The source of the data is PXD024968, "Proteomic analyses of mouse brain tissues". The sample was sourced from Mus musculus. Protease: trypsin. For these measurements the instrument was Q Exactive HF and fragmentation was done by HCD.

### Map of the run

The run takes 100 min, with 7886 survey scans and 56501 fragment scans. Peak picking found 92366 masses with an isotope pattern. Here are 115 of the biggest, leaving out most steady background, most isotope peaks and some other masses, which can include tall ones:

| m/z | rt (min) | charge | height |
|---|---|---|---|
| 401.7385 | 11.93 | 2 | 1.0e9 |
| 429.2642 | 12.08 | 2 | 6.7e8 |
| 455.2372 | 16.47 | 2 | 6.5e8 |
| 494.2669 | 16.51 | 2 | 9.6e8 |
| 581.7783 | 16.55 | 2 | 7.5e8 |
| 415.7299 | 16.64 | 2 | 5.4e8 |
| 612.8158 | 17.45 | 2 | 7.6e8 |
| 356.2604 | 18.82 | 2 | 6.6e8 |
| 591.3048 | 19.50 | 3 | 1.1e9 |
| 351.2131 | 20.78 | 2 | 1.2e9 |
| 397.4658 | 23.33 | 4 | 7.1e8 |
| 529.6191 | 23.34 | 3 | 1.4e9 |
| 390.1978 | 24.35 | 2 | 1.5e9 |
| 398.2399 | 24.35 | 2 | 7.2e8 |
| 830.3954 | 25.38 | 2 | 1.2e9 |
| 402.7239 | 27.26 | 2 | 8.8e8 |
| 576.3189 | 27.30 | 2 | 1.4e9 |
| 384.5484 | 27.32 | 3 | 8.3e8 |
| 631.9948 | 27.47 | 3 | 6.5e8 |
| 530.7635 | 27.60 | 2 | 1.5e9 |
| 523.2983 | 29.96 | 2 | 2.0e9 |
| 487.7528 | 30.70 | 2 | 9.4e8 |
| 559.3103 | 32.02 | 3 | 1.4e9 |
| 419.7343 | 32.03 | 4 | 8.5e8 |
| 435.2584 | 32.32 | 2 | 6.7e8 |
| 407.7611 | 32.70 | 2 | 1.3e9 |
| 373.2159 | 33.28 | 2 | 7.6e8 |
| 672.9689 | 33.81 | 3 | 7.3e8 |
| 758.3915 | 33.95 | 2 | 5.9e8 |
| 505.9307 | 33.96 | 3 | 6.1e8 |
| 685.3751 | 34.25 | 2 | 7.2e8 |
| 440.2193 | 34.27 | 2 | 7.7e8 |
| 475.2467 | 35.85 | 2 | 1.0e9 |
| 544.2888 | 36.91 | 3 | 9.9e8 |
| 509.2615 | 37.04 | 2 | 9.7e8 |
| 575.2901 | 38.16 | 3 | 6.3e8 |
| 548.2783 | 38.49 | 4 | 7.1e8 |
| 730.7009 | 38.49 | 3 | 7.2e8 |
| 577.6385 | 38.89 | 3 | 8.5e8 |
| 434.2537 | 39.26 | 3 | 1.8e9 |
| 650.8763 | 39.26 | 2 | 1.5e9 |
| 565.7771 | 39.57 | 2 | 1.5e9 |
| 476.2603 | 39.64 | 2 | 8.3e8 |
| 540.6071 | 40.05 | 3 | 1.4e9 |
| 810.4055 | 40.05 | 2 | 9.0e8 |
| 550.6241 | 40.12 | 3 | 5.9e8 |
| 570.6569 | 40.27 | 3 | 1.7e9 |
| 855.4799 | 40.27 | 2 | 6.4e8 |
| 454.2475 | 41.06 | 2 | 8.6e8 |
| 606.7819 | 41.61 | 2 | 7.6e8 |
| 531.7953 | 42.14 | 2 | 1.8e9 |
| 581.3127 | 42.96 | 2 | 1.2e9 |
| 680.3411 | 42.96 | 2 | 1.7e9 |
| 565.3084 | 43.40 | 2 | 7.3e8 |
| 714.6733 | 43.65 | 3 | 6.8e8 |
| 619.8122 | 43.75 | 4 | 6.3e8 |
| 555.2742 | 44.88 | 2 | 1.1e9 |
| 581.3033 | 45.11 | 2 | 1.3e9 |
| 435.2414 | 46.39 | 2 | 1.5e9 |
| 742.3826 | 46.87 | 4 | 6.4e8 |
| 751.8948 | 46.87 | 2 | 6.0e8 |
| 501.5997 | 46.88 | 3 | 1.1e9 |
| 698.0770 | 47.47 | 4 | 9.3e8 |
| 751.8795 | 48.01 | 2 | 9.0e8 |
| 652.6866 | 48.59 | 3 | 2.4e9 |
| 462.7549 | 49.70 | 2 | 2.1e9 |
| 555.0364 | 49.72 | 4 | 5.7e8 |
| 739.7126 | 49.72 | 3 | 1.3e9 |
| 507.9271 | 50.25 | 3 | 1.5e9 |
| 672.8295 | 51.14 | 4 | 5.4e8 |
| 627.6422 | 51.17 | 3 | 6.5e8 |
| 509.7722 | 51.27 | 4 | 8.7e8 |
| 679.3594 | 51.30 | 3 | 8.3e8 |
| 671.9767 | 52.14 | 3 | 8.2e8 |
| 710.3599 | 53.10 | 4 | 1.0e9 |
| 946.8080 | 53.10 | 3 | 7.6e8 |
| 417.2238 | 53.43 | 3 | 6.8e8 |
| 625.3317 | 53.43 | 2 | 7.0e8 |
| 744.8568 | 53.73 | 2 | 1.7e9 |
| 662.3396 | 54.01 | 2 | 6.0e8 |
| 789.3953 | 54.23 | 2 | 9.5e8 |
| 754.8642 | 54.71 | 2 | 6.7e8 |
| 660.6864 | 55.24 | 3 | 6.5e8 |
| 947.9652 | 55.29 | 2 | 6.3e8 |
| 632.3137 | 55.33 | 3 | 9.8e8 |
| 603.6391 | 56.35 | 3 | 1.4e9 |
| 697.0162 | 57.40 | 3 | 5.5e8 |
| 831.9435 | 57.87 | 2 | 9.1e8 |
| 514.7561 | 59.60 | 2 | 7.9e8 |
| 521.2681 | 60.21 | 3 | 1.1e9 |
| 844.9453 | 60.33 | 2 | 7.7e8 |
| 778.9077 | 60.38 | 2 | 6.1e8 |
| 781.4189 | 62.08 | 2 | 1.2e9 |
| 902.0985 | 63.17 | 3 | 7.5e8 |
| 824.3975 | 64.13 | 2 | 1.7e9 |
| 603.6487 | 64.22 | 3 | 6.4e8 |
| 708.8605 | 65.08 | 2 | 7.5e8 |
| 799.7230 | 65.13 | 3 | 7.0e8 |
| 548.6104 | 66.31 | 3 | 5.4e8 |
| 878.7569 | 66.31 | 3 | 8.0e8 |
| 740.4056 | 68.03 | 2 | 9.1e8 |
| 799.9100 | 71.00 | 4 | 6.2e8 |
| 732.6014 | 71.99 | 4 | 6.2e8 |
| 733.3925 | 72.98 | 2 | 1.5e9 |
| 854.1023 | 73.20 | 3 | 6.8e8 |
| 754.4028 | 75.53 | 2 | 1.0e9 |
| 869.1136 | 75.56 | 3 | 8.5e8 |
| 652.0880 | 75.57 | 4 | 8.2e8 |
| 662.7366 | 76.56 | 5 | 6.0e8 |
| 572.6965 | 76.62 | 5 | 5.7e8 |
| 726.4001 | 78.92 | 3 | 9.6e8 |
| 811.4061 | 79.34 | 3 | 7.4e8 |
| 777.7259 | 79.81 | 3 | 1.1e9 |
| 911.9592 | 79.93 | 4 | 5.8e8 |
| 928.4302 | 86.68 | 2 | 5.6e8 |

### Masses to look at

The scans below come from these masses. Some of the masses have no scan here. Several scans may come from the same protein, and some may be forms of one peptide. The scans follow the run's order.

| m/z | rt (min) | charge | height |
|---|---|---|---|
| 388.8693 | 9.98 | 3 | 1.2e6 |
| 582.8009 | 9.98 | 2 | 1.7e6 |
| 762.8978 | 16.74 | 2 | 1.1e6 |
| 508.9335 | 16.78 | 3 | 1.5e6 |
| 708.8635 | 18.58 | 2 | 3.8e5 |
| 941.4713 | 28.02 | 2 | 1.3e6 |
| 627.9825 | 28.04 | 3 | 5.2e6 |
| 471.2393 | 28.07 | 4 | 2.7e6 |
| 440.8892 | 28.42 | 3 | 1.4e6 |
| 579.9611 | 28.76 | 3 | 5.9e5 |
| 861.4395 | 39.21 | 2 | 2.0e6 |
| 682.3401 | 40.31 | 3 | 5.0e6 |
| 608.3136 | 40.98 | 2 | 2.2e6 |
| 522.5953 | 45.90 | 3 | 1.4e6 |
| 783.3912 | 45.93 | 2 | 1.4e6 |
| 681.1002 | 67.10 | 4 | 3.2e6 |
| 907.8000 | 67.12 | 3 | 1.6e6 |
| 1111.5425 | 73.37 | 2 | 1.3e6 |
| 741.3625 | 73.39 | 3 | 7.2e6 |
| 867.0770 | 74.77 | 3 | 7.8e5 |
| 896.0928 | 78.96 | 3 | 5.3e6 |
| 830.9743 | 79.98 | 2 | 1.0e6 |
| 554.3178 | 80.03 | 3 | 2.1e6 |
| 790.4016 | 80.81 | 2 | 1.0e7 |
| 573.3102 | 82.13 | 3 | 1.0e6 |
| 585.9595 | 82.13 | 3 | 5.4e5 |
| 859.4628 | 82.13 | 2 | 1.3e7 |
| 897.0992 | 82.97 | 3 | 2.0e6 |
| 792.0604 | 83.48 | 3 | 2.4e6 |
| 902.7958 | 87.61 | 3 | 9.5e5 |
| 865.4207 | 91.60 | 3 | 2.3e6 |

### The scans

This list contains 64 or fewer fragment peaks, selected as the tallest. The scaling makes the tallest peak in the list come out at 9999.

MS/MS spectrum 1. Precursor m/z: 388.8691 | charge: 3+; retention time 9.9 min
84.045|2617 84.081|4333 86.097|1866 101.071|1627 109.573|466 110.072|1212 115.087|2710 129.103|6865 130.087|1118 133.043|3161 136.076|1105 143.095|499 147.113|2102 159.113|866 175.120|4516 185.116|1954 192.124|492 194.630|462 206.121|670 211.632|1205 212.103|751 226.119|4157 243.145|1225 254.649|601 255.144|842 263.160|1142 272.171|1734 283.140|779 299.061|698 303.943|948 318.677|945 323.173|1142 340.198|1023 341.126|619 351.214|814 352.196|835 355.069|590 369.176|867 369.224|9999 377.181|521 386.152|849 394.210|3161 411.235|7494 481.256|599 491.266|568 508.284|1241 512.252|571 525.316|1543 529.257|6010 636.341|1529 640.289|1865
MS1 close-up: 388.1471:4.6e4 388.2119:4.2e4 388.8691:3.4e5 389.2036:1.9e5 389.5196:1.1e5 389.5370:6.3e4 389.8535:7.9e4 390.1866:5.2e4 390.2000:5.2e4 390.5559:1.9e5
Proposed peptides:
#1 KNPAPQC[Carbamidomethyl]PPR - very strong
Ion assignments:
* 175.120 = y1
* 272.171 = y2
* 369.224 = y3
* 185.116 = y3 2+
* 529.257 = y4
* 243.145 = b2
* 340.198 = b3
* 411.235 = b4
* 206.121 = b4 2+
* 508.284 = b5
* 254.649 = b5 2+
* 636.341 = b6
* 318.677 = b6 2+
* 255.144 = y2-NH3
* 351.214 = y3-H2O
* 352.196 = y3-NH3
* 640.289 = y5-NH3
* 369.176 = y6-NH3 2+
* 226.119 = b2-NH3
* 323.173 = b3-NH3
* 394.210 = b4-NH3
* 491.266 = b5-NH3
* 212.103 = int(NP)
* 283.140 = int(NPA)
* 386.152 = int(PQC[Carbamidomethyl])
* 84.045 = Imm-Q-NH3
* 84.081 = Imm-K-NH3
* 101.071 = Imm-Q
* 133.043 = Imm-C(cam)

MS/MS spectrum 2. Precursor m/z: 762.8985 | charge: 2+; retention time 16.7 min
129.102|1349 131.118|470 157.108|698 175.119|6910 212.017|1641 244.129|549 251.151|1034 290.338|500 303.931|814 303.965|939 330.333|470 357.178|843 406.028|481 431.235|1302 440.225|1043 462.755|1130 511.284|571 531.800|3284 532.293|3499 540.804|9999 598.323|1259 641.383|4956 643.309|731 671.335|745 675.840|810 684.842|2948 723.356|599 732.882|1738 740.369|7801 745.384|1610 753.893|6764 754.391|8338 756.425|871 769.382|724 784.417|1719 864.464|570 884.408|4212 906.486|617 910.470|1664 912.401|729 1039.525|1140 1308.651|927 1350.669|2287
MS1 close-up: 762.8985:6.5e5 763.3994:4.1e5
Proposed peptides:
#1 ISEDPARDGPGVRR - strong
Ion assignments:
* 175.119 = y1
* 641.383 = y6
* 540.804 = y10 2+
* 598.323 = y11 2+
* 769.382 = b7
* 884.408 = b8
* 1350.669 = b13
* 675.840 = b13 2+
* 157.108 = y1-H2O
* 531.800 = y10-H2O 2+
* 532.293 = y10-NH3 2+
* 753.893 = precursor-H2O 2+
* 754.391 = precursor-NH3 2+
* 440.225 = int(DPAR)

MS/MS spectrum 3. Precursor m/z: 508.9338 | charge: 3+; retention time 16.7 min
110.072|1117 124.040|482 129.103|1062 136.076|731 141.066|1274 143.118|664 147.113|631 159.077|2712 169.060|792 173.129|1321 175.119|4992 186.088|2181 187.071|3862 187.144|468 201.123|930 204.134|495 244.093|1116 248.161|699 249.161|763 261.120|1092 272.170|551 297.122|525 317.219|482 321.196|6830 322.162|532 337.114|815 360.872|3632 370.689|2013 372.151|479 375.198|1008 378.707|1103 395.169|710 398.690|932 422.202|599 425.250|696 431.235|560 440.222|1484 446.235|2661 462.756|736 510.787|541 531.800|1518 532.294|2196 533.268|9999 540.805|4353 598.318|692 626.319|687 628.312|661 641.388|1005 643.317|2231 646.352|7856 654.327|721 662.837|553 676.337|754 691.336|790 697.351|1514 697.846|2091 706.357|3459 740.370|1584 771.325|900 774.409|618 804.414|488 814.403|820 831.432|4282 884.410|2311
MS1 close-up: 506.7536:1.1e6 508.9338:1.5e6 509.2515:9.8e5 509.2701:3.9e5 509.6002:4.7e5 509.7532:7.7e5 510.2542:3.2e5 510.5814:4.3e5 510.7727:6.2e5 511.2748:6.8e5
The same neutral mass as scan 2, at another charge and at about the same time. Shared peaks include that scan's b8, y1, y6, y10 2+ and y11 2+.
Proposed peptides:
#1 ISEDPARDGPGVRR - very strong
Ion assignments:
* 175.119 = y1
* 641.388 = y6
* 321.196 = y6 2+
* 378.707 = y7 2+
* 540.805 = y10 2+
* 598.318 = y11 2+
* 662.837 = y12 2+
* 706.357 = y13 2+
* 201.123 = b2
* 884.410 = b8
* 531.800 = y10-H2O 2+
* 532.294 = y10-NH3 2+
* 654.327 = y12-NH3 2+
* 697.351 = y13-H2O 2+
* 697.846 = y13-NH3 2+
* 173.129 = a2
* 440.222 = int(DPAR)
Probably mixed in: GEGQLSAAER (2+, m/z 509.25): b2 187.071, b3 244.093, b4 372.151, y3 375.198, y4 446.235, y5 533.268, y6 646.352, y7 774.409, y8 831.432

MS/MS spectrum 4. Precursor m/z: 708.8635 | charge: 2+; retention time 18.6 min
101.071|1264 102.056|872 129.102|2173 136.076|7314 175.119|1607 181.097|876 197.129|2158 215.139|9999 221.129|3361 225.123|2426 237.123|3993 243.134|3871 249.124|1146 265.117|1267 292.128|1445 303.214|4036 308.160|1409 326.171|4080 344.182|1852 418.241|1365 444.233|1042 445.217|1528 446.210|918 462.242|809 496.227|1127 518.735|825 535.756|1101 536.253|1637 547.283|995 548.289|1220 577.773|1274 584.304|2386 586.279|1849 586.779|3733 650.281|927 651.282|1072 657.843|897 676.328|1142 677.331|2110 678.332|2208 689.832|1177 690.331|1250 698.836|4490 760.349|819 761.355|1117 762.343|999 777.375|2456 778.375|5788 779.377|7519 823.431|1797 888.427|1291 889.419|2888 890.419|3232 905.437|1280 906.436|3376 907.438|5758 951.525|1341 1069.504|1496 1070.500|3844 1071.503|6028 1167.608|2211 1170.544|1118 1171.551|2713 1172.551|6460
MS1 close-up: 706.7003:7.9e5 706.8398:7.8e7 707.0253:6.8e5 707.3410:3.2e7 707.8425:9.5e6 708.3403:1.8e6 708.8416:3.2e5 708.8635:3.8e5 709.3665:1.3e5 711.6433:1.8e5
Proposed peptides:
#1 TFSEKDKEIYR at M+1 - moderate
Ion assignments:
* 175.119 = y1
* 823.431 = y6
* 951.525 = y7
* 1167.608 = y9
* 584.304 = y9 2+
* 657.843 = y10 2+
* 249.124 = b2
* 221.129 = a2
* 308.160 = a3
* 102.056 = Imm-E
* 136.076 = Imm-Y

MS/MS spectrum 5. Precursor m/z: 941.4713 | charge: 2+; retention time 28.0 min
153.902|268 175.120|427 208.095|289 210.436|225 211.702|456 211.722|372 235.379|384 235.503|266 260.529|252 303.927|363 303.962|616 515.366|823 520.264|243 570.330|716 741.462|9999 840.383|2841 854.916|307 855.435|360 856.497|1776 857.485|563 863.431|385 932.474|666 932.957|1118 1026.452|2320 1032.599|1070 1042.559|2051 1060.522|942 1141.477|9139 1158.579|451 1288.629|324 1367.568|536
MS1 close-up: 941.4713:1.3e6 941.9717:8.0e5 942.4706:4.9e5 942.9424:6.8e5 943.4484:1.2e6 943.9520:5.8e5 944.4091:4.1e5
Proposed peptides:
#1 GVPGREEDADDPEKIVR - strong
Ion assignments:
* 175.120 = y1
* 515.366 = y4
* 741.462 = y6
* 856.497 = y7
* 1042.559 = y9
* 863.431 = y15 2+
* 840.383 = b8
* 1026.452 = b10
* 1141.477 = b11
* 1367.568 = b13
* 854.916 = y15-NH3 2+
* 932.474 = precursor-H2O 2+
* 932.957 = precursor-NH3 2+

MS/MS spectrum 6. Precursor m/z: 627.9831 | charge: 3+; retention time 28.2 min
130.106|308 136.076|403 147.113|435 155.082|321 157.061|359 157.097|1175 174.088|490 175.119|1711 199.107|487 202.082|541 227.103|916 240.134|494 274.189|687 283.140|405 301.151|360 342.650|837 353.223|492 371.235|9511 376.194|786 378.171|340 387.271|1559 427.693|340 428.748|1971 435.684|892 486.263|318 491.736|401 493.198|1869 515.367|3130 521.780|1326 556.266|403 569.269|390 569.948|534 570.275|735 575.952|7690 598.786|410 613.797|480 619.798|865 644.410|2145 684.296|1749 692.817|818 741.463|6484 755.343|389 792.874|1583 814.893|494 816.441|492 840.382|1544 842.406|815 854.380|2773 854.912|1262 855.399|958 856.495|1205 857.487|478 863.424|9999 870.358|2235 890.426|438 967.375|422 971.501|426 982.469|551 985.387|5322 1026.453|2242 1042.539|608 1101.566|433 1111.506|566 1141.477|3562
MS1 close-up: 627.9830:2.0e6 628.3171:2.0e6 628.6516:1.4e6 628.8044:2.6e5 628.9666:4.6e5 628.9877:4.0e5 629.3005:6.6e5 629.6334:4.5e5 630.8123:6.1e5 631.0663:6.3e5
The same neutral mass as scan 5, in a different charge state and at about the same time. Recurring here: that scan's b8, b10, b11, y1, y4, y6, y7 and y15 2+.
Proposed peptides:
#1 GVPGREEDADDPEKIVR - very strong
Ion assignments:
* 175.119 = y1
* 274.189 = y2
* 387.271 = y3
* 515.367 = y4
* 644.410 = y5
* 741.463 = y6
* 371.235 = y6 2+
* 856.495 = y7
* 428.748 = y7 2+
* 486.263 = y8 2+
* 521.780 = y9 2+
* 814.893 = y14 2+
* 863.424 = y15 2+
* 575.952 = y15 3+
* 157.097 = b2
* 840.382 = b8
* 1026.453 = b10
* 1141.477 = b11
* 684.296 = b13 2+
* 854.912 = y15-NH3 2+
* 155.082 = int(PG)
* 199.107 = int(PE-CO)
* 227.103 = int(PE)
* 569.269 = int(PGREE)
Probably mixed in: NSVSLSWEKPEHDGGSR (3+, m/z 628.97): b2 202.082, b3 301.151, y4 376.194, y8 854.380, y9 982.469, y10 1111.506

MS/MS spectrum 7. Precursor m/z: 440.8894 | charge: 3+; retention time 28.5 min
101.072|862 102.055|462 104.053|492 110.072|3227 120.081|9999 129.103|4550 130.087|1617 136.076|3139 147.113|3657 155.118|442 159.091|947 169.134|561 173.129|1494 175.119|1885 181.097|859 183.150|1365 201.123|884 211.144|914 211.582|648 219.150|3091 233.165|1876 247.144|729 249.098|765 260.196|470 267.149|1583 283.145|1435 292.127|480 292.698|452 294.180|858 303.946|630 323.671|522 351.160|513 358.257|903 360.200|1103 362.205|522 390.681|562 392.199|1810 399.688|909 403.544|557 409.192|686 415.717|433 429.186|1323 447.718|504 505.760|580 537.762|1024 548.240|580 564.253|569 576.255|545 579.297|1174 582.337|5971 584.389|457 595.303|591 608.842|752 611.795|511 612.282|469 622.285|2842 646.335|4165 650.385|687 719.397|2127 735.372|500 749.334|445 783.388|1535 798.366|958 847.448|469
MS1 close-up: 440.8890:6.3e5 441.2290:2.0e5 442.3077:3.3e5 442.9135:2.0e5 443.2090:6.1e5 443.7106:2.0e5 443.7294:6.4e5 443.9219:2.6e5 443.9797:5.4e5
Proposed peptides:
#1 VFYQHPNLM[Oxidation]R - strong
Ion assignments:
* 175.119 = y1
* 646.335 = y5
* 323.671 = y5 2+
* 783.388 = y6
* 392.199 = y6 2+
* 537.762 = y8 2+
* 247.144 = b2
* 582.337 = y5-CH4SO
* 719.397 = y6-CH4SO
* 360.200 = y6-CH4SO 2+
* 847.448 = y7-CH4SO
* 447.718 = y7-NH3 2+
* 505.760 = y8-CH4SO 2+
* 219.150 = a2
* 429.186 = int(YQH)
* 576.255 = int(FYQH)
* 101.072 = Imm-Q
* 104.053 = Imm-M
* 110.072 = Imm-H
* 120.081 = Imm-F
* 136.076 = Imm-Y

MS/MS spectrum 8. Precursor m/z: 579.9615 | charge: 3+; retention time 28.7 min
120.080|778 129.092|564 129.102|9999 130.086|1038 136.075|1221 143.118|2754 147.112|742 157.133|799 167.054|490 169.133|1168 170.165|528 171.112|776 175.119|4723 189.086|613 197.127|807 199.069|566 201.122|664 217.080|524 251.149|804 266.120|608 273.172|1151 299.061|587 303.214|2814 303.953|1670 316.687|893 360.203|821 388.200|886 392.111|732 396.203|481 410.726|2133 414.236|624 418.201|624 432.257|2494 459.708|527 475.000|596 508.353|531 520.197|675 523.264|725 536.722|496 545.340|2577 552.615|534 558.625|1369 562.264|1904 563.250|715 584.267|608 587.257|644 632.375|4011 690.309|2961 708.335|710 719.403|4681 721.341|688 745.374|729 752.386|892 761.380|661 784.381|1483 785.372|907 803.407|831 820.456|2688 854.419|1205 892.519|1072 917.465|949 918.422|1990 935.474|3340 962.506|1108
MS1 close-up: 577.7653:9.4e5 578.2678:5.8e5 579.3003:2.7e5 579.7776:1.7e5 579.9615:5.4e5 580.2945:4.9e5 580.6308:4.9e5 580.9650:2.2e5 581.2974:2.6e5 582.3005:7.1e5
Proposed peptides:
#1 GLKDM[Oxidation]ELDTSSIEKR - very strong
Ion assignments:
* 175.119 = y1
* 303.214 = y2
* 432.257 = y3
* 545.340 = y4
* 273.172 = y4 2+
* 632.375 = y5
* 316.687 = y5 2+
* 719.403 = y6
* 360.203 = y6 2+
* 820.456 = y7
* 410.726 = y7 2+
* 935.474 = y8
* 784.381 = y13 2+
* 171.112 = b2
* 414.236 = b4
* 690.309 = b6
* 803.407 = b7
* 918.422 = b8
* 459.708 = b8 2+
* 917.465 = y8-H2O
* 752.386 = y13-CH4SO 2+
* 785.372 = b7-H2O
* 854.419 = b8-CH4SO
* 143.118 = a2
* 558.625 = precursor-CH4SO 3+
* 189.086 = int(TS)
* 199.069 = int(DT-H2O)
* 201.122 = int(SI)
* 217.080 = int(DT)
* 392.111 = int(DM[Oxidation]E)

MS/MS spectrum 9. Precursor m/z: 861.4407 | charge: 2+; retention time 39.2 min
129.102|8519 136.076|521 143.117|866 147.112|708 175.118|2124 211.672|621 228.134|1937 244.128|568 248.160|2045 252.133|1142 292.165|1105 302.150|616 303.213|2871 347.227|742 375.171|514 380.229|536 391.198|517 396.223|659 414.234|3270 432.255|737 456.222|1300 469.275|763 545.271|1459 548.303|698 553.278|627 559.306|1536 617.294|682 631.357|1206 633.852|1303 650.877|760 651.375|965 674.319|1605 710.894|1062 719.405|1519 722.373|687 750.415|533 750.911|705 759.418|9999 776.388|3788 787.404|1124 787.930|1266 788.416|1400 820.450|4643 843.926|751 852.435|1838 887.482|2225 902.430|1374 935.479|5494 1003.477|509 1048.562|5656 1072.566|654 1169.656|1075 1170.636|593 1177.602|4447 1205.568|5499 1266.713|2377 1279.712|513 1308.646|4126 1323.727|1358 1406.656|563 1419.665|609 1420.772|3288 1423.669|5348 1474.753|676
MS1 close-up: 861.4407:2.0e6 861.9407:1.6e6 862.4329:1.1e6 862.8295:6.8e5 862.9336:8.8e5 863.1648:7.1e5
Compared with scan 8, the neutral mass is about 16.00 Da lighter. Recurring here: that scan's b4, y1, y2, y3, y6, y7 and y8. Shifted by that mass, divided by the ion's charge: that scan's b6 to 674.319, b7 to 787.404, b8 to 902.430, y13 2+ to 776.388.
Proposed peptides:
#1 GLKDMELDTSSIEKR - very strong
Ion assignments:
* 175.118 = y1
* 303.213 = y2
* 432.255 = y3
* 719.405 = y6
* 820.450 = y7
* 935.479 = y8
* 1048.562 = y9
* 1177.602 = y10
* 1308.646 = y11
* 1423.669 = y12
* 776.388 = y13 2+
* 414.234 = b4
* 545.271 = b5
* 674.319 = b6
* 787.404 = b7
* 902.430 = b8
* 1003.477 = b9
* 1419.665 = b13
* 1406.656 = y12-NH3
* 396.223 = b4-H2O
* 143.117 = a2
* 852.435 = precursor-H2O 2+
* 244.128 = int(KD)
* 375.171 = int(KDM)
Probably mixed in: FGPPGPPGKPEISNVTK (2+, m/z 861.47): y1 147.112, y2 248.160, b3 302.150, y3 347.227, b5 456.222, y5 548.303, b6 553.278, y8 887.482, y11 1169.656, y13 1323.727, y14 1420.772

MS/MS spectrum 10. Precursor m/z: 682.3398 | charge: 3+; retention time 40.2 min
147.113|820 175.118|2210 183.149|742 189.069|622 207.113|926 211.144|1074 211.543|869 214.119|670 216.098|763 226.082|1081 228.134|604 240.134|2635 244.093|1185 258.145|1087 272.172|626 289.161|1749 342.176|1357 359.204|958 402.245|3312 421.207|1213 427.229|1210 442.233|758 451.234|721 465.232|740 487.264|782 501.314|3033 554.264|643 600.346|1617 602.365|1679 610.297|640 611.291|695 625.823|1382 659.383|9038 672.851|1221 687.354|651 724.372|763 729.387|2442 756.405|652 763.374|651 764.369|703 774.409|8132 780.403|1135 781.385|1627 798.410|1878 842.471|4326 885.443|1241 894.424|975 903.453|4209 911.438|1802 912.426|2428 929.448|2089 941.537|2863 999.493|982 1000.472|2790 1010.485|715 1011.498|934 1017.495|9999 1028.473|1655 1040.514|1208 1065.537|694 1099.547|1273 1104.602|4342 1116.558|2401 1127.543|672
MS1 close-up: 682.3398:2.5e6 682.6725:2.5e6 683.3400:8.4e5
Proposed peptides:
#1 QNKAEGLGMVNEDGTVINR - very strong
Ion assignments:
* 175.118 = y1
* 289.161 = y2
* 402.245 = y3
* 501.314 = y4
* 602.365 = y5
* 659.383 = y6
* 774.409 = y7
* 903.453 = y8
* 1017.495 = y9
* 1116.558 = y10
* 798.410 = b8
* 929.448 = b9
* 465.232 = b9 2+
* 756.405 = y7-H2O
* 885.443 = y8-H2O
* 999.493 = y9-H2O
* 1000.472 = y9-NH3
* 226.082 = b2-NH3
* 610.297 = b6-H2O
* 780.403 = b8-H2O
* 781.385 = b8-NH3
* 911.438 = b9-H2O
* 912.426 = b9-NH3
* 1011.498 = b10-NH3
* 189.069 = int(GM)
* 214.119 = int(VN)
* 216.098 = int(NE-CO)
* 228.134 = int(IN)
* 240.134 = int(GTV-H2O)
* 244.093 = int(NE)
* 258.145 = int(GTV)

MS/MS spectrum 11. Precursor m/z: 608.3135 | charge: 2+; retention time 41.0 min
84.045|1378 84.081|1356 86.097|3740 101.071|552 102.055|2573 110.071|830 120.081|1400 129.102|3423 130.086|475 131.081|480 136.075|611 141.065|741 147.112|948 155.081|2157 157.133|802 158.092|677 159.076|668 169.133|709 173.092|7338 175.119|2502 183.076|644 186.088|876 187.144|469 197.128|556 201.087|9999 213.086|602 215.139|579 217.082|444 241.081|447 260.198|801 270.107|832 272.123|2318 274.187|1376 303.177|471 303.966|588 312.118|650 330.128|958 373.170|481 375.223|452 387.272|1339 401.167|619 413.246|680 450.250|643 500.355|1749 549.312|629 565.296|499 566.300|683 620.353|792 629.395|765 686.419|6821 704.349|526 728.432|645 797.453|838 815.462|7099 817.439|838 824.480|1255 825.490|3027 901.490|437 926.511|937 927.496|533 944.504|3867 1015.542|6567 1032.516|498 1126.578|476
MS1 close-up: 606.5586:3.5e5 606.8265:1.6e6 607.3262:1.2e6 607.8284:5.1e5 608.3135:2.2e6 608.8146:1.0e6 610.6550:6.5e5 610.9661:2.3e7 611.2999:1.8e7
Proposed peptides:
#1 AEAEEGELLVR - very strong
Ion assignments:
* 175.119 = y1
* 274.187 = y2
* 387.272 = y3
* 500.355 = y4
* 629.395 = y5
* 686.419 = y6
* 815.462 = y7
* 944.504 = y8
* 1015.542 = y9
* 201.087 = b2
* 272.123 = b3
* 401.167 = b4
* 158.092 = y1-NH3
* 797.453 = y7-H2O
* 1126.578 = y10-H2O
* 183.076 = b2-H2O
* 173.092 = a2
* 373.170 = a4
* 312.118 = int(EAE-H2O)
* 330.128 = int(EAE)
* 84.045 = Imm-E-H2O
* 86.097 = Imm-L/I
* 102.055 = Imm-E

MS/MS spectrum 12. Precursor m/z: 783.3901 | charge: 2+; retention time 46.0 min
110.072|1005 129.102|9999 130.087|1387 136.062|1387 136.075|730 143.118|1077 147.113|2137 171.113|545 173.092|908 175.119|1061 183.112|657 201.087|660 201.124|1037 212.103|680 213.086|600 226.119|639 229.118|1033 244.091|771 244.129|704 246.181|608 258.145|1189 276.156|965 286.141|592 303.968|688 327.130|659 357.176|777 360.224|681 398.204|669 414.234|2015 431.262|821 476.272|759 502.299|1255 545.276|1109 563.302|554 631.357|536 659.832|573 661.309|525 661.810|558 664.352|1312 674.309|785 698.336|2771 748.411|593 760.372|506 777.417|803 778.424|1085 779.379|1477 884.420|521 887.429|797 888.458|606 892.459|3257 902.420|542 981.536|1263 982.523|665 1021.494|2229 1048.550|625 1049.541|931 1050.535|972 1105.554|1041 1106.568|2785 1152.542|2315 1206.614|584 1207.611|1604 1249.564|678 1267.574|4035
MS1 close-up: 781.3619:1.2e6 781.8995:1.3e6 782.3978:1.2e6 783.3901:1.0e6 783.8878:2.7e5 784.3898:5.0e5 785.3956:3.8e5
Relative to scan 9, the neutral mass is about 156.10 Da lighter. The peaks in common include that scan's b4, b5, b6 and b8. Moved by the same mass: that scan's y2 to 147.113 (y1 here), y3 to 276.156 (y2 here), y6 to 563.302 (y5 here), y7 to 664.352 (y6 here), y8 to 779.379 (y7 here).
Proposed peptides:
#1 GLKDMELDTSSIEK - very strong
Ion assignments:
* 147.113 = y1
* 276.156 = y2
* 476.272 = y4
* 563.302 = y5
* 664.352 = y6
* 779.379 = y7
* 892.459 = y8
* 1021.494 = y9
* 1152.542 = y10
* 1267.574 = y11
* 698.336 = y12 2+
* 171.113 = b2
* 414.234 = b4
* 545.276 = b5
* 674.309 = b6
* 902.420 = b8
* 129.102 = y1-H2O
* 130.087 = y1-NH3
* 258.145 = y2-H2O
* 1249.564 = y11-H2O
* 884.420 = b8-H2O
* 143.118 = a2
* 183.112 = int(SI-H2O)
* 201.124 = int(SI)
* 244.129 = int(KD)
Probably mixed in: LDQTGGVDFQAANVK (2+, m/z 781.89): b2 229.118, y2 246.181, b3 357.176, y3 360.224, y4 431.262, y5 502.299, y12 1206.614

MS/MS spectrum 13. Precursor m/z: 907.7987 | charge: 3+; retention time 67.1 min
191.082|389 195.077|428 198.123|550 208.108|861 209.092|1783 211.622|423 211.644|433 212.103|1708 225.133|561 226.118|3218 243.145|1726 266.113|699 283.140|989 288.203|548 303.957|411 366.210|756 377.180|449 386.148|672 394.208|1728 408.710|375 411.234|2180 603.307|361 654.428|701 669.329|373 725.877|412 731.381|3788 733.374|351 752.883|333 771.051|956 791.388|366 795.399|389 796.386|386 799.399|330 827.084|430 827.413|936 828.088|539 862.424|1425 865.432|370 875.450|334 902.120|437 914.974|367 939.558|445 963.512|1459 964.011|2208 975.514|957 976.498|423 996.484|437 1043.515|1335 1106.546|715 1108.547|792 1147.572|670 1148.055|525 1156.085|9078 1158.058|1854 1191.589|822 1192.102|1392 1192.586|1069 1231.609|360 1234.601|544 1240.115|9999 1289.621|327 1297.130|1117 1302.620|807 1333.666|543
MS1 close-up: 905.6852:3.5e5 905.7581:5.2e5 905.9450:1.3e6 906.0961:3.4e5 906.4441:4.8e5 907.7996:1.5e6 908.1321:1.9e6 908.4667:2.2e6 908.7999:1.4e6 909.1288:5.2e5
Compared with scan 1, this peptide measures about 1556.79 Da heavier. Shared peaks include that scan's b2 and b4. Moved by the same mass, divided by the ion's charge: that scan's y3 2+ to 963.512 (y16 2+ here).
Proposed peptides:
#1 KNPAPQC[Carbamidomethyl]PPRLEVQMLMPVSWSR - very strong
Ion assignments:
* 731.381 = y6
* 862.424 = y7
* 975.514 = y8
* 1106.546 = y9
* 1234.601 = y10
* 1333.666 = y11
* 914.974 = y15 2+
* 963.512 = y16 2+
* 1043.515 = y17 2+
* 1156.085 = y19 2+
* 1191.589 = y20 2+
* 1240.115 = y21 2+
* 827.084 = y21 3+
* 1297.130 = y22 2+
* 243.145 = b2
* 411.234 = b4
* 796.386 = b7
* 1147.572 = y19-NH3 2+
* 1231.609 = y21-NH3 2+
* 225.133 = b2-H2O
* 226.118 = b2-NH3
* 394.208 = b4-NH3
* 865.432 = b15-NH3 2+
* 902.120 = precursor-NH3 3+
* 212.103 = int(NP)
* 283.140 = int(NPA)
* 386.148 = int(PQC[Carbamidomethyl])
* 827.413 = y21 3+ 13C
* 964.011 = y16 2+ 13C

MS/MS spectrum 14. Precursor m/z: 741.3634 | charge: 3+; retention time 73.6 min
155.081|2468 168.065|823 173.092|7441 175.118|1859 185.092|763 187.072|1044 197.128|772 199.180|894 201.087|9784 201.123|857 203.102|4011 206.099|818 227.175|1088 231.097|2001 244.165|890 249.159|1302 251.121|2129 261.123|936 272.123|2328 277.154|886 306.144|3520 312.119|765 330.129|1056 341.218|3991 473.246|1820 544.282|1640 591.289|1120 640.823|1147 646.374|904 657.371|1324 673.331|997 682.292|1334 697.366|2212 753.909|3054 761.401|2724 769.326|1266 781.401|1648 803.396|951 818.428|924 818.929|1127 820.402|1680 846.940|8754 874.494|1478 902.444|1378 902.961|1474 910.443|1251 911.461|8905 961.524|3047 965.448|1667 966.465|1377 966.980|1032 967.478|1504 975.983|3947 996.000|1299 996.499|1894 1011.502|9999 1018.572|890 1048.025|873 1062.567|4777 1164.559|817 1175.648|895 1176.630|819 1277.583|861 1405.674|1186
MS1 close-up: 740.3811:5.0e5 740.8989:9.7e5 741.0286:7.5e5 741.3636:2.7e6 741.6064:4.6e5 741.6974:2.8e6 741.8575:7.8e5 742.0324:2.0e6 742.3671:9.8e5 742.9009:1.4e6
Against scan 11, this peptide measures about 1006.46 Da heavier. Shared peaks include that scan's b2, b3 and y1.
Proposed peptides:
#1 AEAEEGELLVRDEFSVLC[Carbamidomethyl]R - very strong
Ion assignments:
* 175.118 = y1
* 781.401 = y6
* 910.443 = y7
* 591.289 = y9 2+
* 640.823 = y10 2+
* 697.366 = y11 2+
* 753.909 = y12 2+
* 818.428 = y13 2+
* 846.940 = y14 2+
* 911.461 = y15 2+
* 975.983 = y16 2+
* 1011.502 = y17 2+
* 201.087 = b2
* 272.123 = b3
* 966.980 = y16-H2O 2+
* 173.092 = a2
* 187.072 = int(EG)
* 199.180 = int(LL-CO)
* 227.175 = int(LL)
* 312.119 = int(EAE-H2O)
* 330.129 = int(EAE)
* 818.929 = y13 2+ 13C
* 967.478 = y16-H2O 2+ 13C

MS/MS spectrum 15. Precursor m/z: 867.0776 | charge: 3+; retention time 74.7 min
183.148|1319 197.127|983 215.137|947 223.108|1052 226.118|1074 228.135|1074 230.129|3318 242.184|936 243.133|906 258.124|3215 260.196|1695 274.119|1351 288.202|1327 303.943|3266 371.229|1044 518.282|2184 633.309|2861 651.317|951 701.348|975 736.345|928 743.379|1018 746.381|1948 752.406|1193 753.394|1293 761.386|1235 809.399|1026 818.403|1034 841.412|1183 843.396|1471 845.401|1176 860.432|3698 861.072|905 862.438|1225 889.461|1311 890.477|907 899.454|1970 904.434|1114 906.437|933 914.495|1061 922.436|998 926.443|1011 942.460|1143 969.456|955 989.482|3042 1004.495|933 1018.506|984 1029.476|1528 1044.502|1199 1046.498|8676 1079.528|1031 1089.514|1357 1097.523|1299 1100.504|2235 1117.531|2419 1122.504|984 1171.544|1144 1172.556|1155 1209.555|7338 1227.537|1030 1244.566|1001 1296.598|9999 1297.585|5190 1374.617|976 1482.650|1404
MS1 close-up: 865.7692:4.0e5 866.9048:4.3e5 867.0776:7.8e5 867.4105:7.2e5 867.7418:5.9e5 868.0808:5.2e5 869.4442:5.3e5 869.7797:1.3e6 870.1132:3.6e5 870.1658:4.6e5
Proposed peptides:
#1 WAFDKIQNNWSYGENIDEELK - very strong
Ion assignments:
* 260.196 = y2
* 518.282 = y4
* 633.309 = y5
* 746.381 = y6
* 860.432 = y7
* 989.482 = y8
* 1046.498 = y9
* 1209.555 = y10
* 1296.598 = y11
* 1482.650 = y12
* 1171.544 = y19 2+
* 258.124 = b2
* 761.386 = b6
* 889.461 = b7
* 1117.531 = b9
* 242.184 = y2-H2O
* 371.229 = y3-H2O
* 843.396 = y7-NH3
* 1029.476 = y9-NH3
* 1089.514 = y18-NH3 2+
* 743.379 = b6-H2O
* 1100.504 = b9-NH3
* 230.129 = a2
* 861.072 = precursor-H2O 3+
* 215.137 = int(EL-CO)
* 228.135 = int(NI)
* 243.133 = int(EL)
* 274.119 = int(WS)

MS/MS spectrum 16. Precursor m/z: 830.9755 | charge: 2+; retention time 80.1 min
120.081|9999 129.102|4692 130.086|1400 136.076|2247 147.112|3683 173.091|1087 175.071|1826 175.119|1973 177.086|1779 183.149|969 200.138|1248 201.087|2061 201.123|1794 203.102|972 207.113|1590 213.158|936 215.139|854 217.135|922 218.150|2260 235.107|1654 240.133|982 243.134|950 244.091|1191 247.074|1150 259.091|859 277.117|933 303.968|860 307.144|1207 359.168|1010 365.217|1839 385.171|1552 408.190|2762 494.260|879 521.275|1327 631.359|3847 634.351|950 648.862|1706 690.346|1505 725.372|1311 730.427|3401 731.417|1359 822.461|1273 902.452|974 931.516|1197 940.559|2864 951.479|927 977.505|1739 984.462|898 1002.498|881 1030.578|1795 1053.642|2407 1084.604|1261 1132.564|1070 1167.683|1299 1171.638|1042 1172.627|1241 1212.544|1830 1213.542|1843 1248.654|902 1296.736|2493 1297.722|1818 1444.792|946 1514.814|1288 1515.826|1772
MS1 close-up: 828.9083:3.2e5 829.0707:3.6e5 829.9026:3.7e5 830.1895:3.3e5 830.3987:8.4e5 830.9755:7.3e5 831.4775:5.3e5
Proposed peptides:
#1 RLVFDVPILNEFAK - very strong
Ion assignments:
* 147.112 = y1
* 218.150 = y2
* 365.217 = y3
* 494.260 = y4
* 931.516 = y8
* 1030.578 = y9
* 631.359 = b5
* 730.427 = b6
* 940.559 = b8
* 1053.642 = b9
* 1167.683 = b10
* 1296.736 = b11
* 648.862 = b11 2+
* 1514.814 = b13
* 129.102 = y1-H2O
* 130.086 = y1-NH3
* 200.138 = y2-H2O
* 201.123 = y2-NH3
* 822.461 = precursor-NH3 2+
* 213.158 = int(LV)
* 244.091 = int(NE)
* 277.117 = int(EF)
* 120.081 = Imm-F
* 1515.826 = b13 13C

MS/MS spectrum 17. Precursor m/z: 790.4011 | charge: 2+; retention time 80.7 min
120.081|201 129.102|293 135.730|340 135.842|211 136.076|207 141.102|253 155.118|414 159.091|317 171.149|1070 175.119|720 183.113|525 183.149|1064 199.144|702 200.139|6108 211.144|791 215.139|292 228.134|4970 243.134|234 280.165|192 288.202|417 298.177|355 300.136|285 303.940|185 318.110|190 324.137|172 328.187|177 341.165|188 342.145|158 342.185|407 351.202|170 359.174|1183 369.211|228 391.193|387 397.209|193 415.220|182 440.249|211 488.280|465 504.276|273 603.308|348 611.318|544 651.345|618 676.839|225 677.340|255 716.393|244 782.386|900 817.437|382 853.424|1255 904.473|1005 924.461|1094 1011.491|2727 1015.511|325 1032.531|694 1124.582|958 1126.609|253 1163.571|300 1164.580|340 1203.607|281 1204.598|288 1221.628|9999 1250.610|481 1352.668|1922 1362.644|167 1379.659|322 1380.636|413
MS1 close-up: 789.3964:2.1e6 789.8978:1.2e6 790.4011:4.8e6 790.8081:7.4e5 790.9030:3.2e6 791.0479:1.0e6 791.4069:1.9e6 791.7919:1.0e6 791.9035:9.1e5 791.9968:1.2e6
Proposed peptides:
#1 NIMPLSAAMFLSER - very strong
Ion assignments:
* 175.119 = y1
* 391.193 = y3
* 504.276 = y4
* 651.345 = y5
* 782.386 = y6
* 853.424 = y7
* 924.461 = y8
* 1011.491 = y9
* 1124.582 = y10
* 1221.628 = y11
* 611.318 = y11 2+
* 1352.668 = y12
* 676.839 = y12 2+
* 228.134 = b2
* 359.174 = b3
* 1203.607 = y11-H2O
* 1204.598 = y11-NH3
* 341.165 = b3-H2O
* 342.145 = b3-NH3
* 200.139 = a2
* 183.149 = int(PL-CO)
* 211.144 = int(PL)
* 280.165 = int(PLS-H2O)
* 298.177 = int(PLS)
* 342.185 = int(IMP)
* 369.211 = int(PLSA)
* 440.249 = int(PLSAA)
* 120.081 = Imm-F
* 677.340 = y12 2+ 13C
Probably mixed in: VVESMQSTLDAEIR (2+, m/z 789.39): b2 199.144, y2 288.202, b3 328.187, b4 415.220, y4 488.280, y5 603.308, y6 716.393, y7 817.437, y8 904.473, y9 1032.531, y10 1163.571, y11 1250.610

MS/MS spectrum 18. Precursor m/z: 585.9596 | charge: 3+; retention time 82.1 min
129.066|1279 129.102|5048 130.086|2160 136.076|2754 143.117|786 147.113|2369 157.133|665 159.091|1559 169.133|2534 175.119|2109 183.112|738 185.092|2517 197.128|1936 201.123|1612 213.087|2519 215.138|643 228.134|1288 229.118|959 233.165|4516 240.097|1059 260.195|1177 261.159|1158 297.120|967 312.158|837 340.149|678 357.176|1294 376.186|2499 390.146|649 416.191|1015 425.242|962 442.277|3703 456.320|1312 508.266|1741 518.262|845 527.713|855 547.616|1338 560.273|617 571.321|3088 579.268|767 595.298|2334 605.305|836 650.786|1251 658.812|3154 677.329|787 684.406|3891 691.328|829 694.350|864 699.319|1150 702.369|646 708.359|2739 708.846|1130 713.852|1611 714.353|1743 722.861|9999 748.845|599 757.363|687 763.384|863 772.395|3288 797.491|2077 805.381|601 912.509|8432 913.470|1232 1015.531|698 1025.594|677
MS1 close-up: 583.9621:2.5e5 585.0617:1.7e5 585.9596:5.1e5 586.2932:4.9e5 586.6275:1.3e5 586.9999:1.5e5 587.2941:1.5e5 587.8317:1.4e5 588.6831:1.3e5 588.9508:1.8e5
Proposed peptides: no peptide assigned

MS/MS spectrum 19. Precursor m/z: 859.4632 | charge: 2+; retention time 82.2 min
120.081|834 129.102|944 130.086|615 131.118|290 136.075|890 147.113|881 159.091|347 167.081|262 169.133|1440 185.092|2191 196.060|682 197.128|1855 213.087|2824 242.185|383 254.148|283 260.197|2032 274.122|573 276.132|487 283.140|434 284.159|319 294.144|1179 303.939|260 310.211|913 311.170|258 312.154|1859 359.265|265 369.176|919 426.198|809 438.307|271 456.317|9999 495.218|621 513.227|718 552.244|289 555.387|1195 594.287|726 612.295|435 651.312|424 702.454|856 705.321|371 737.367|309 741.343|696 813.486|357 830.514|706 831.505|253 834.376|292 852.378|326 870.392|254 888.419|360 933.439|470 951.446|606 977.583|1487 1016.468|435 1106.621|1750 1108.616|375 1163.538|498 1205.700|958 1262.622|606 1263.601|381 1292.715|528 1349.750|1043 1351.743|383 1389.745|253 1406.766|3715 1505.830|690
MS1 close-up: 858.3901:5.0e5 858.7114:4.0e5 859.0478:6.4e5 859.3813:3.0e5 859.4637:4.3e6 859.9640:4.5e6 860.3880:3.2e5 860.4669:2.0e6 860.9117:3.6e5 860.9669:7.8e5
Proposed peptides:
#1 DPVGGSVEFQFVPVLK - very strong
Ion assignments:
* 147.113 = y1
* 260.197 = y2
* 359.265 = y3
* 456.317 = y4
* 555.387 = y5
* 702.454 = y6
* 830.514 = y7
* 977.583 = y8
* 1106.621 = y9
* 1205.700 = y10
* 1292.715 = y11
* 1349.750 = y12
* 1406.766 = y13
* 1505.830 = y14
* 213.087 = b2
* 312.154 = b3
* 369.176 = b4
* 426.198 = b5
* 513.227 = b6
* 612.295 = b7
* 741.343 = b8
* 888.419 = b9
* 1016.468 = b10
* 1163.538 = b11
* 129.102 = y1-H2O
* 130.086 = y1-NH3
* 242.185 = y2-H2O
* 438.307 = y4-H2O
* 813.486 = y7-NH3
* 1389.745 = y13-NH3
* 294.144 = b3-H2O
* 495.218 = b6-H2O
* 594.287 = b7-H2O
* 870.392 = b9-H2O
* 185.092 = a2
* 284.159 = a3
* 169.133 = int(PV-CO)
* 197.128 = int(PV)
* 254.148 = int(PVG)
* 276.132 = int(FQ)
* 310.211 = int(PVL)
* 311.170 = int(PVGG)
* 552.244 = int(EFQF)
* 120.081 = Imm-F

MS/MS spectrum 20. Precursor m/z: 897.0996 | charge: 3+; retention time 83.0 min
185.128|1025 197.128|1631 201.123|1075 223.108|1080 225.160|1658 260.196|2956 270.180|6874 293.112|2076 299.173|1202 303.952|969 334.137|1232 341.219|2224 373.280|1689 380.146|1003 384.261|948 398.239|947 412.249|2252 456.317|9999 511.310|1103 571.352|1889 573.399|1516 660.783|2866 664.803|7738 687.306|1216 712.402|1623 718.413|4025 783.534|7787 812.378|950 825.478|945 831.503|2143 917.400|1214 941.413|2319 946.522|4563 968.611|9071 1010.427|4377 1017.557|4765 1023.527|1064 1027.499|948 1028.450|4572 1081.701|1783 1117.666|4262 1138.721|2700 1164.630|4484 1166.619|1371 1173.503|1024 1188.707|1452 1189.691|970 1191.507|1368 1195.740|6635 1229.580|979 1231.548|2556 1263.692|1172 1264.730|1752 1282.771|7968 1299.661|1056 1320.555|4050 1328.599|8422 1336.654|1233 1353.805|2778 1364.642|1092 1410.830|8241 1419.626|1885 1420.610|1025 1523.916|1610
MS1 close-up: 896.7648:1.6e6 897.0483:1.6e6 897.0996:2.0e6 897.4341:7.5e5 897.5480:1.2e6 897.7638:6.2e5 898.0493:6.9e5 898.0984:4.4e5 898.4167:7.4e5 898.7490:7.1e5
Proposed peptides:
#1 IAM[Oxidation]PC[Carbamidomethyl]LC[Carbamidomethyl]AIAGALPPDYVDASYSSK at M+3 - weak
Ion assignments:
* 1231.548 = y11
* 1328.599 = y12
* 664.803 = y12 2+
* 185.128 = b2
* 812.378 = y16-NH3 2+

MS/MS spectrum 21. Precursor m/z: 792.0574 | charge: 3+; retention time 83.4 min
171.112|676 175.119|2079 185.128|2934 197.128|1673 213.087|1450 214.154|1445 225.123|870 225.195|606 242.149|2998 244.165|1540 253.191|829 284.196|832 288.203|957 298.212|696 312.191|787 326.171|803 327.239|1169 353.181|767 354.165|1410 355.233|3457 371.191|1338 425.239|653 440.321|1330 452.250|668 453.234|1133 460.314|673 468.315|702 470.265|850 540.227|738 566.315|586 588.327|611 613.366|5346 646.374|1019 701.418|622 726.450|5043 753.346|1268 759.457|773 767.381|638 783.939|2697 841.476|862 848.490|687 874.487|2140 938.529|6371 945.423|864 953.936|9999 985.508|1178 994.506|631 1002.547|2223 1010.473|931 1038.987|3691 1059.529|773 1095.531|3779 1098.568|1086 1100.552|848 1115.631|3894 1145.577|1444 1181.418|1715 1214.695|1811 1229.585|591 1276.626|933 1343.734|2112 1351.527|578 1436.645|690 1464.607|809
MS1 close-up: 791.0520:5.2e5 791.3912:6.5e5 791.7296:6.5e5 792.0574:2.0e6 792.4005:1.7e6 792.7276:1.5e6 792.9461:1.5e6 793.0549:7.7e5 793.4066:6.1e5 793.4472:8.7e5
Proposed peptides:
#1 AILGLPNSVEEMC[Carbamidomethyl]PDIPVLER plus a sodium ion in place of a proton (+21.982 Da), site not determined - strong
Ion assignments:
* 175.119 = y1
* 613.366 = y5
* 726.450 = y6
* 841.476 = y7
* 938.529 = y8
* 1098.568 = y9
* 953.936 = y16 2+
* 1010.473 = y17 2+
* 1038.987 = y18 2+
* 1095.531 = y19 2+
* 185.128 = b2
* 298.212 = b3
* 355.233 = b4
* 468.315 = b5
* 1145.577 = b11
* 1276.626 = b12
* 1436.645 = b13
* 945.423 = y16-NH3 2+
* 848.490 = b9-NH3
* 327.239 = a4
* 440.321 = a5
* 171.112 = int(LG)
* 197.128 = int(PV)
* 213.087 = int(PD)
* 284.196 = int(ILG)
* 326.171 = int(PDI)
* 425.239 = int(DIPV)

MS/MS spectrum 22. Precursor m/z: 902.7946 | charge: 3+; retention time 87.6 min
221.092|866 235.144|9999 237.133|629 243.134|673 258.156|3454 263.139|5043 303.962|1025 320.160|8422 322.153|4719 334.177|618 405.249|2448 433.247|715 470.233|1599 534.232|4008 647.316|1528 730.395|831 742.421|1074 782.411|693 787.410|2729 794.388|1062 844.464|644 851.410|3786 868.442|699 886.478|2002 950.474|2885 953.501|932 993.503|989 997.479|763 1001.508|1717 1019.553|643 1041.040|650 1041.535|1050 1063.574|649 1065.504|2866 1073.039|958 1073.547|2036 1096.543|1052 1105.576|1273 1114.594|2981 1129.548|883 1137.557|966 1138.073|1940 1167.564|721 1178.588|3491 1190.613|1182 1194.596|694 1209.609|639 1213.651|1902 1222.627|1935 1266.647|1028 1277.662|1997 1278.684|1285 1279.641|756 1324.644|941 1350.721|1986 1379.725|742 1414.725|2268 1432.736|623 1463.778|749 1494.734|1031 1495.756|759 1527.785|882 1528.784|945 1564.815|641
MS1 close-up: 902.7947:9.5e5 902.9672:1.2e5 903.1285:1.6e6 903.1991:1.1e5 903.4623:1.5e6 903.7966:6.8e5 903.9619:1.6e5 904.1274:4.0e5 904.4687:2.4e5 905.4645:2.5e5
Proposed peptides:
#1 VYGIENQDFLLHVLDVGFLPDM[Oxidation]R - very strong
Ion assignments:
* 322.153 = y2
* 534.232 = y4
* 647.316 = y5
* 794.388 = y6
* 851.410 = y7
* 950.474 = y8
* 1065.504 = y9
* 1178.588 = y10
* 1277.662 = y11
* 1414.725 = y12
* 1527.785 = y13
* 1073.039 = y18 2+
* 1137.557 = y19 2+
* 1222.627 = y21 2+
* 263.139 = b2
* 320.160 = b3
* 433.247 = b4
* 1528.784 = b13
* 1266.647 = b22 2+
* 258.156 = y2-CH4SO
* 470.233 = y4-CH4SO
* 787.410 = y7-CH4SO
* 886.478 = y8-CH4SO
* 1001.508 = y9-CH4SO
* 1114.594 = y10-CH4SO
* 1213.651 = y11-CH4SO
* 1350.721 = y12-CH4SO
* 1041.040 = y18-CH4SO 2+
* 1190.613 = y21-CH4SO 2+
* 235.144 = a2
* 405.249 = a4
* 221.092 = int(YG)
* 237.133 = int(HV)
* 243.134 = int(IE)
* 334.177 = int(YGI)
* 1041.535 = y18-CH4SO 2+ 13C
* 1073.547 = y18 2+ 13C

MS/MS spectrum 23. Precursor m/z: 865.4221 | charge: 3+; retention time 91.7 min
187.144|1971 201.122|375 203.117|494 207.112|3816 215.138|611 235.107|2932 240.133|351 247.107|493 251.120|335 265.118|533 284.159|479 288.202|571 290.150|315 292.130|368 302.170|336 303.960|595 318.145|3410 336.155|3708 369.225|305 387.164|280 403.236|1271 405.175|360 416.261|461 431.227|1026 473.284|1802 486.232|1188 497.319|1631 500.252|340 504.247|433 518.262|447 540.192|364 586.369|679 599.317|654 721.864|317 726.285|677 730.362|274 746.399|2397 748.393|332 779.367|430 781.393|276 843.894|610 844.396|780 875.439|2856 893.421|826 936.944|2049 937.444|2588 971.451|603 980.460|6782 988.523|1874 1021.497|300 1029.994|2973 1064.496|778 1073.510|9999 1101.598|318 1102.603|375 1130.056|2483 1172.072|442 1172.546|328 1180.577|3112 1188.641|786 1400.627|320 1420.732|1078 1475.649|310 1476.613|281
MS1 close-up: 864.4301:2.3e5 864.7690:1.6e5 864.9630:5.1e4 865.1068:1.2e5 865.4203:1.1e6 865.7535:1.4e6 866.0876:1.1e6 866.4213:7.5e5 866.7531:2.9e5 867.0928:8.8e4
Proposed peptides:
#1 AYTISVSSVEDTMSLLEC[Carbamidomethyl]LGQIR with a sodium ion in place of a proton (+21.982 Da) (unlocalised) - strong
Ion assignments:
* 288.202 = y2
* 416.261 = y3
* 473.284 = y4
* 586.369 = y5
* 746.399 = y6
* 875.439 = y7
* 988.523 = y8
* 1101.598 = y9
* 1188.641 = y10
* 1420.732 = y12
* 843.894 = y14 2+
* 893.421 = y15 2+
* 936.944 = y16 2+
* 980.460 = y17 2+
* 1029.994 = y18 2+
* 1073.510 = y19 2+
* 1130.056 = y20 2+
* 1180.577 = y21 2+
* 235.107 = b2
* 336.155 = b3
* 971.451 = y17-H2O 2+
* 1064.496 = y19-H2O 2+
* 1172.072 = y21-NH3 2+
* 318.145 = b3-H2O
* 431.227 = b4-H2O
* 518.262 = b5-H2O
* 1475.649 = b14-H2O
* 207.112 = a2
* 187.144 = int(TI-CO)
* 201.122 = int(IS)
* 215.138 = int(TI)
* 247.107 = int(YT-H2O)
* 265.118 = int(YT)
* 284.159 = int(TIS-H2O)
* 302.170 = int(TIS)
* 844.396 = y14 2+ 13C
* 937.444 = y16 2+ 13C
* 1102.603 = y9 13C

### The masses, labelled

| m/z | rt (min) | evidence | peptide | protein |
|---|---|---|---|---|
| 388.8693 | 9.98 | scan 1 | KNPAPQC[Carbamidomethyl]PPR | Ryr1 |
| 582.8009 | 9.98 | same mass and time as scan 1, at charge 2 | KNPAPQC[Carbamidomethyl]PPR | Ryr1 |
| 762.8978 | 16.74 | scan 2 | ISEDPARDGPGVRR | Ryr1 |
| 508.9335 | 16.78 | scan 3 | ISEDPARDGPGVRR | Ryr1 |
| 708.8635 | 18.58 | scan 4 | TFSEKDKEIYR at M+1 (uncertain) | Ryr1, if the peptide is right |
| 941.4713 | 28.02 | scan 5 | GVPGREEDADDPEKIVR | Ryr1 |
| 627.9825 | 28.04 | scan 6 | GVPGREEDADDPEKIVR | Ryr1 |
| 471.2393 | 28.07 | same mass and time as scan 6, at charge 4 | GVPGREEDADDPEKIVR | Ryr1 |
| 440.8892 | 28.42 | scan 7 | VFYQHPNLM[Oxidation]R | Ryr1 (or a close relative) |
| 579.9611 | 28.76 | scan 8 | GLKDM[Oxidation]ELDTSSIEKR | Ryr1 |
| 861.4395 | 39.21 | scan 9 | GLKDMELDTSSIEKR | Ryr1 |
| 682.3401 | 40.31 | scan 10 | QNKAEGLGMVNEDGTVINR | Ryr1 |
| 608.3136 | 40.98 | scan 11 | AEAEEGELLVR | Ryr1 |
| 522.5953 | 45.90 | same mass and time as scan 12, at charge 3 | GLKDMELDTSSIEK | Ryr1 |
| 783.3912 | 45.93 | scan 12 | GLKDMELDTSSIEK | Ryr1 |
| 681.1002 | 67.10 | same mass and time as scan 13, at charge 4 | KNPAPQC[Carbamidomethyl]PPRLEVQMLMPVSWSR | Ryr1 |
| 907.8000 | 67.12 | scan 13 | KNPAPQC[Carbamidomethyl]PPRLEVQMLMPVSWSR | Ryr1 |
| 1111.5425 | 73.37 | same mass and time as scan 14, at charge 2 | AEAEEGELLVRDEFSVLC[Carbamidomethyl]R | Ryr1 |
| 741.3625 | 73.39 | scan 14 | AEAEEGELLVRDEFSVLC[Carbamidomethyl]R | Ryr1 |
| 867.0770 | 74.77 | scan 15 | WAFDKIQNNWSYGENIDEELK | Ryr1 |
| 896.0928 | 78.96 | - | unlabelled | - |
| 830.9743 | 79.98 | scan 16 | RLVFDVPILNEFAK | Ryr1 |
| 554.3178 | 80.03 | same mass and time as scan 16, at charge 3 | RLVFDVPILNEFAK | Ryr1 |
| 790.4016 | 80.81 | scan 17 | NIMPLSAAMFLSER | Ryr1 |
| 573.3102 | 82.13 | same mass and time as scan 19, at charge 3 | DPVGGSVEFQFVPVLK | Ryr1 (or a close relative) |
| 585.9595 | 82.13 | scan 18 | unlabelled | - |
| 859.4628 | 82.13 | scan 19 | DPVGGSVEFQFVPVLK | Ryr1 (or a close relative) |
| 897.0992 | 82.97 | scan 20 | IAM[Oxidation]PC[Carbamidomethyl]LC[Carbamidomethyl]AIAGALPPDYVDASYSSK at M+3 (only a guess) | Ryr1, if the peptide is right |
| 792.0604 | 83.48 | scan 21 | AILGLPNSVEEMC[Carbamidomethyl]PDIPVLER, carrying a sodium ion in place of a proton (+21.982 Da) at an undetermined site | Ryr1 |
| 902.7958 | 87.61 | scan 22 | VYGIENQDFLLHVLDVGFLPDM[Oxidation]R | Ryr1 |
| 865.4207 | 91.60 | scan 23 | AYTISVSSVEDTMSLLEC[Carbamidomethyl]LGQIR with a sodium ion in place of a proton (+21.982 Da); the site is not settled | Ryr1 |

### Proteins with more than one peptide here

- Scans 1, 2, 3, 5, 6, 7, 8, 9, 10, 11, 12, 13, 14, 15, 16, 17, 19, 21, 22 and 23: 17 peptides of Ryanodine receptor 1 (Ryr1, E9PZQ0). These scans cover residues 1572-1608, 1830-1845, 2142-2164, 2191-2200, 2387-2400, 2510-2532, 2626-2639, 2767-2787, 2941-2955, 3229-3249, 3386-3404, 3579-3595 and 3853-3871 of its 5035 residues. 2 of the peptides could also come from a close relative. Scans 4 and 20 may belong here too.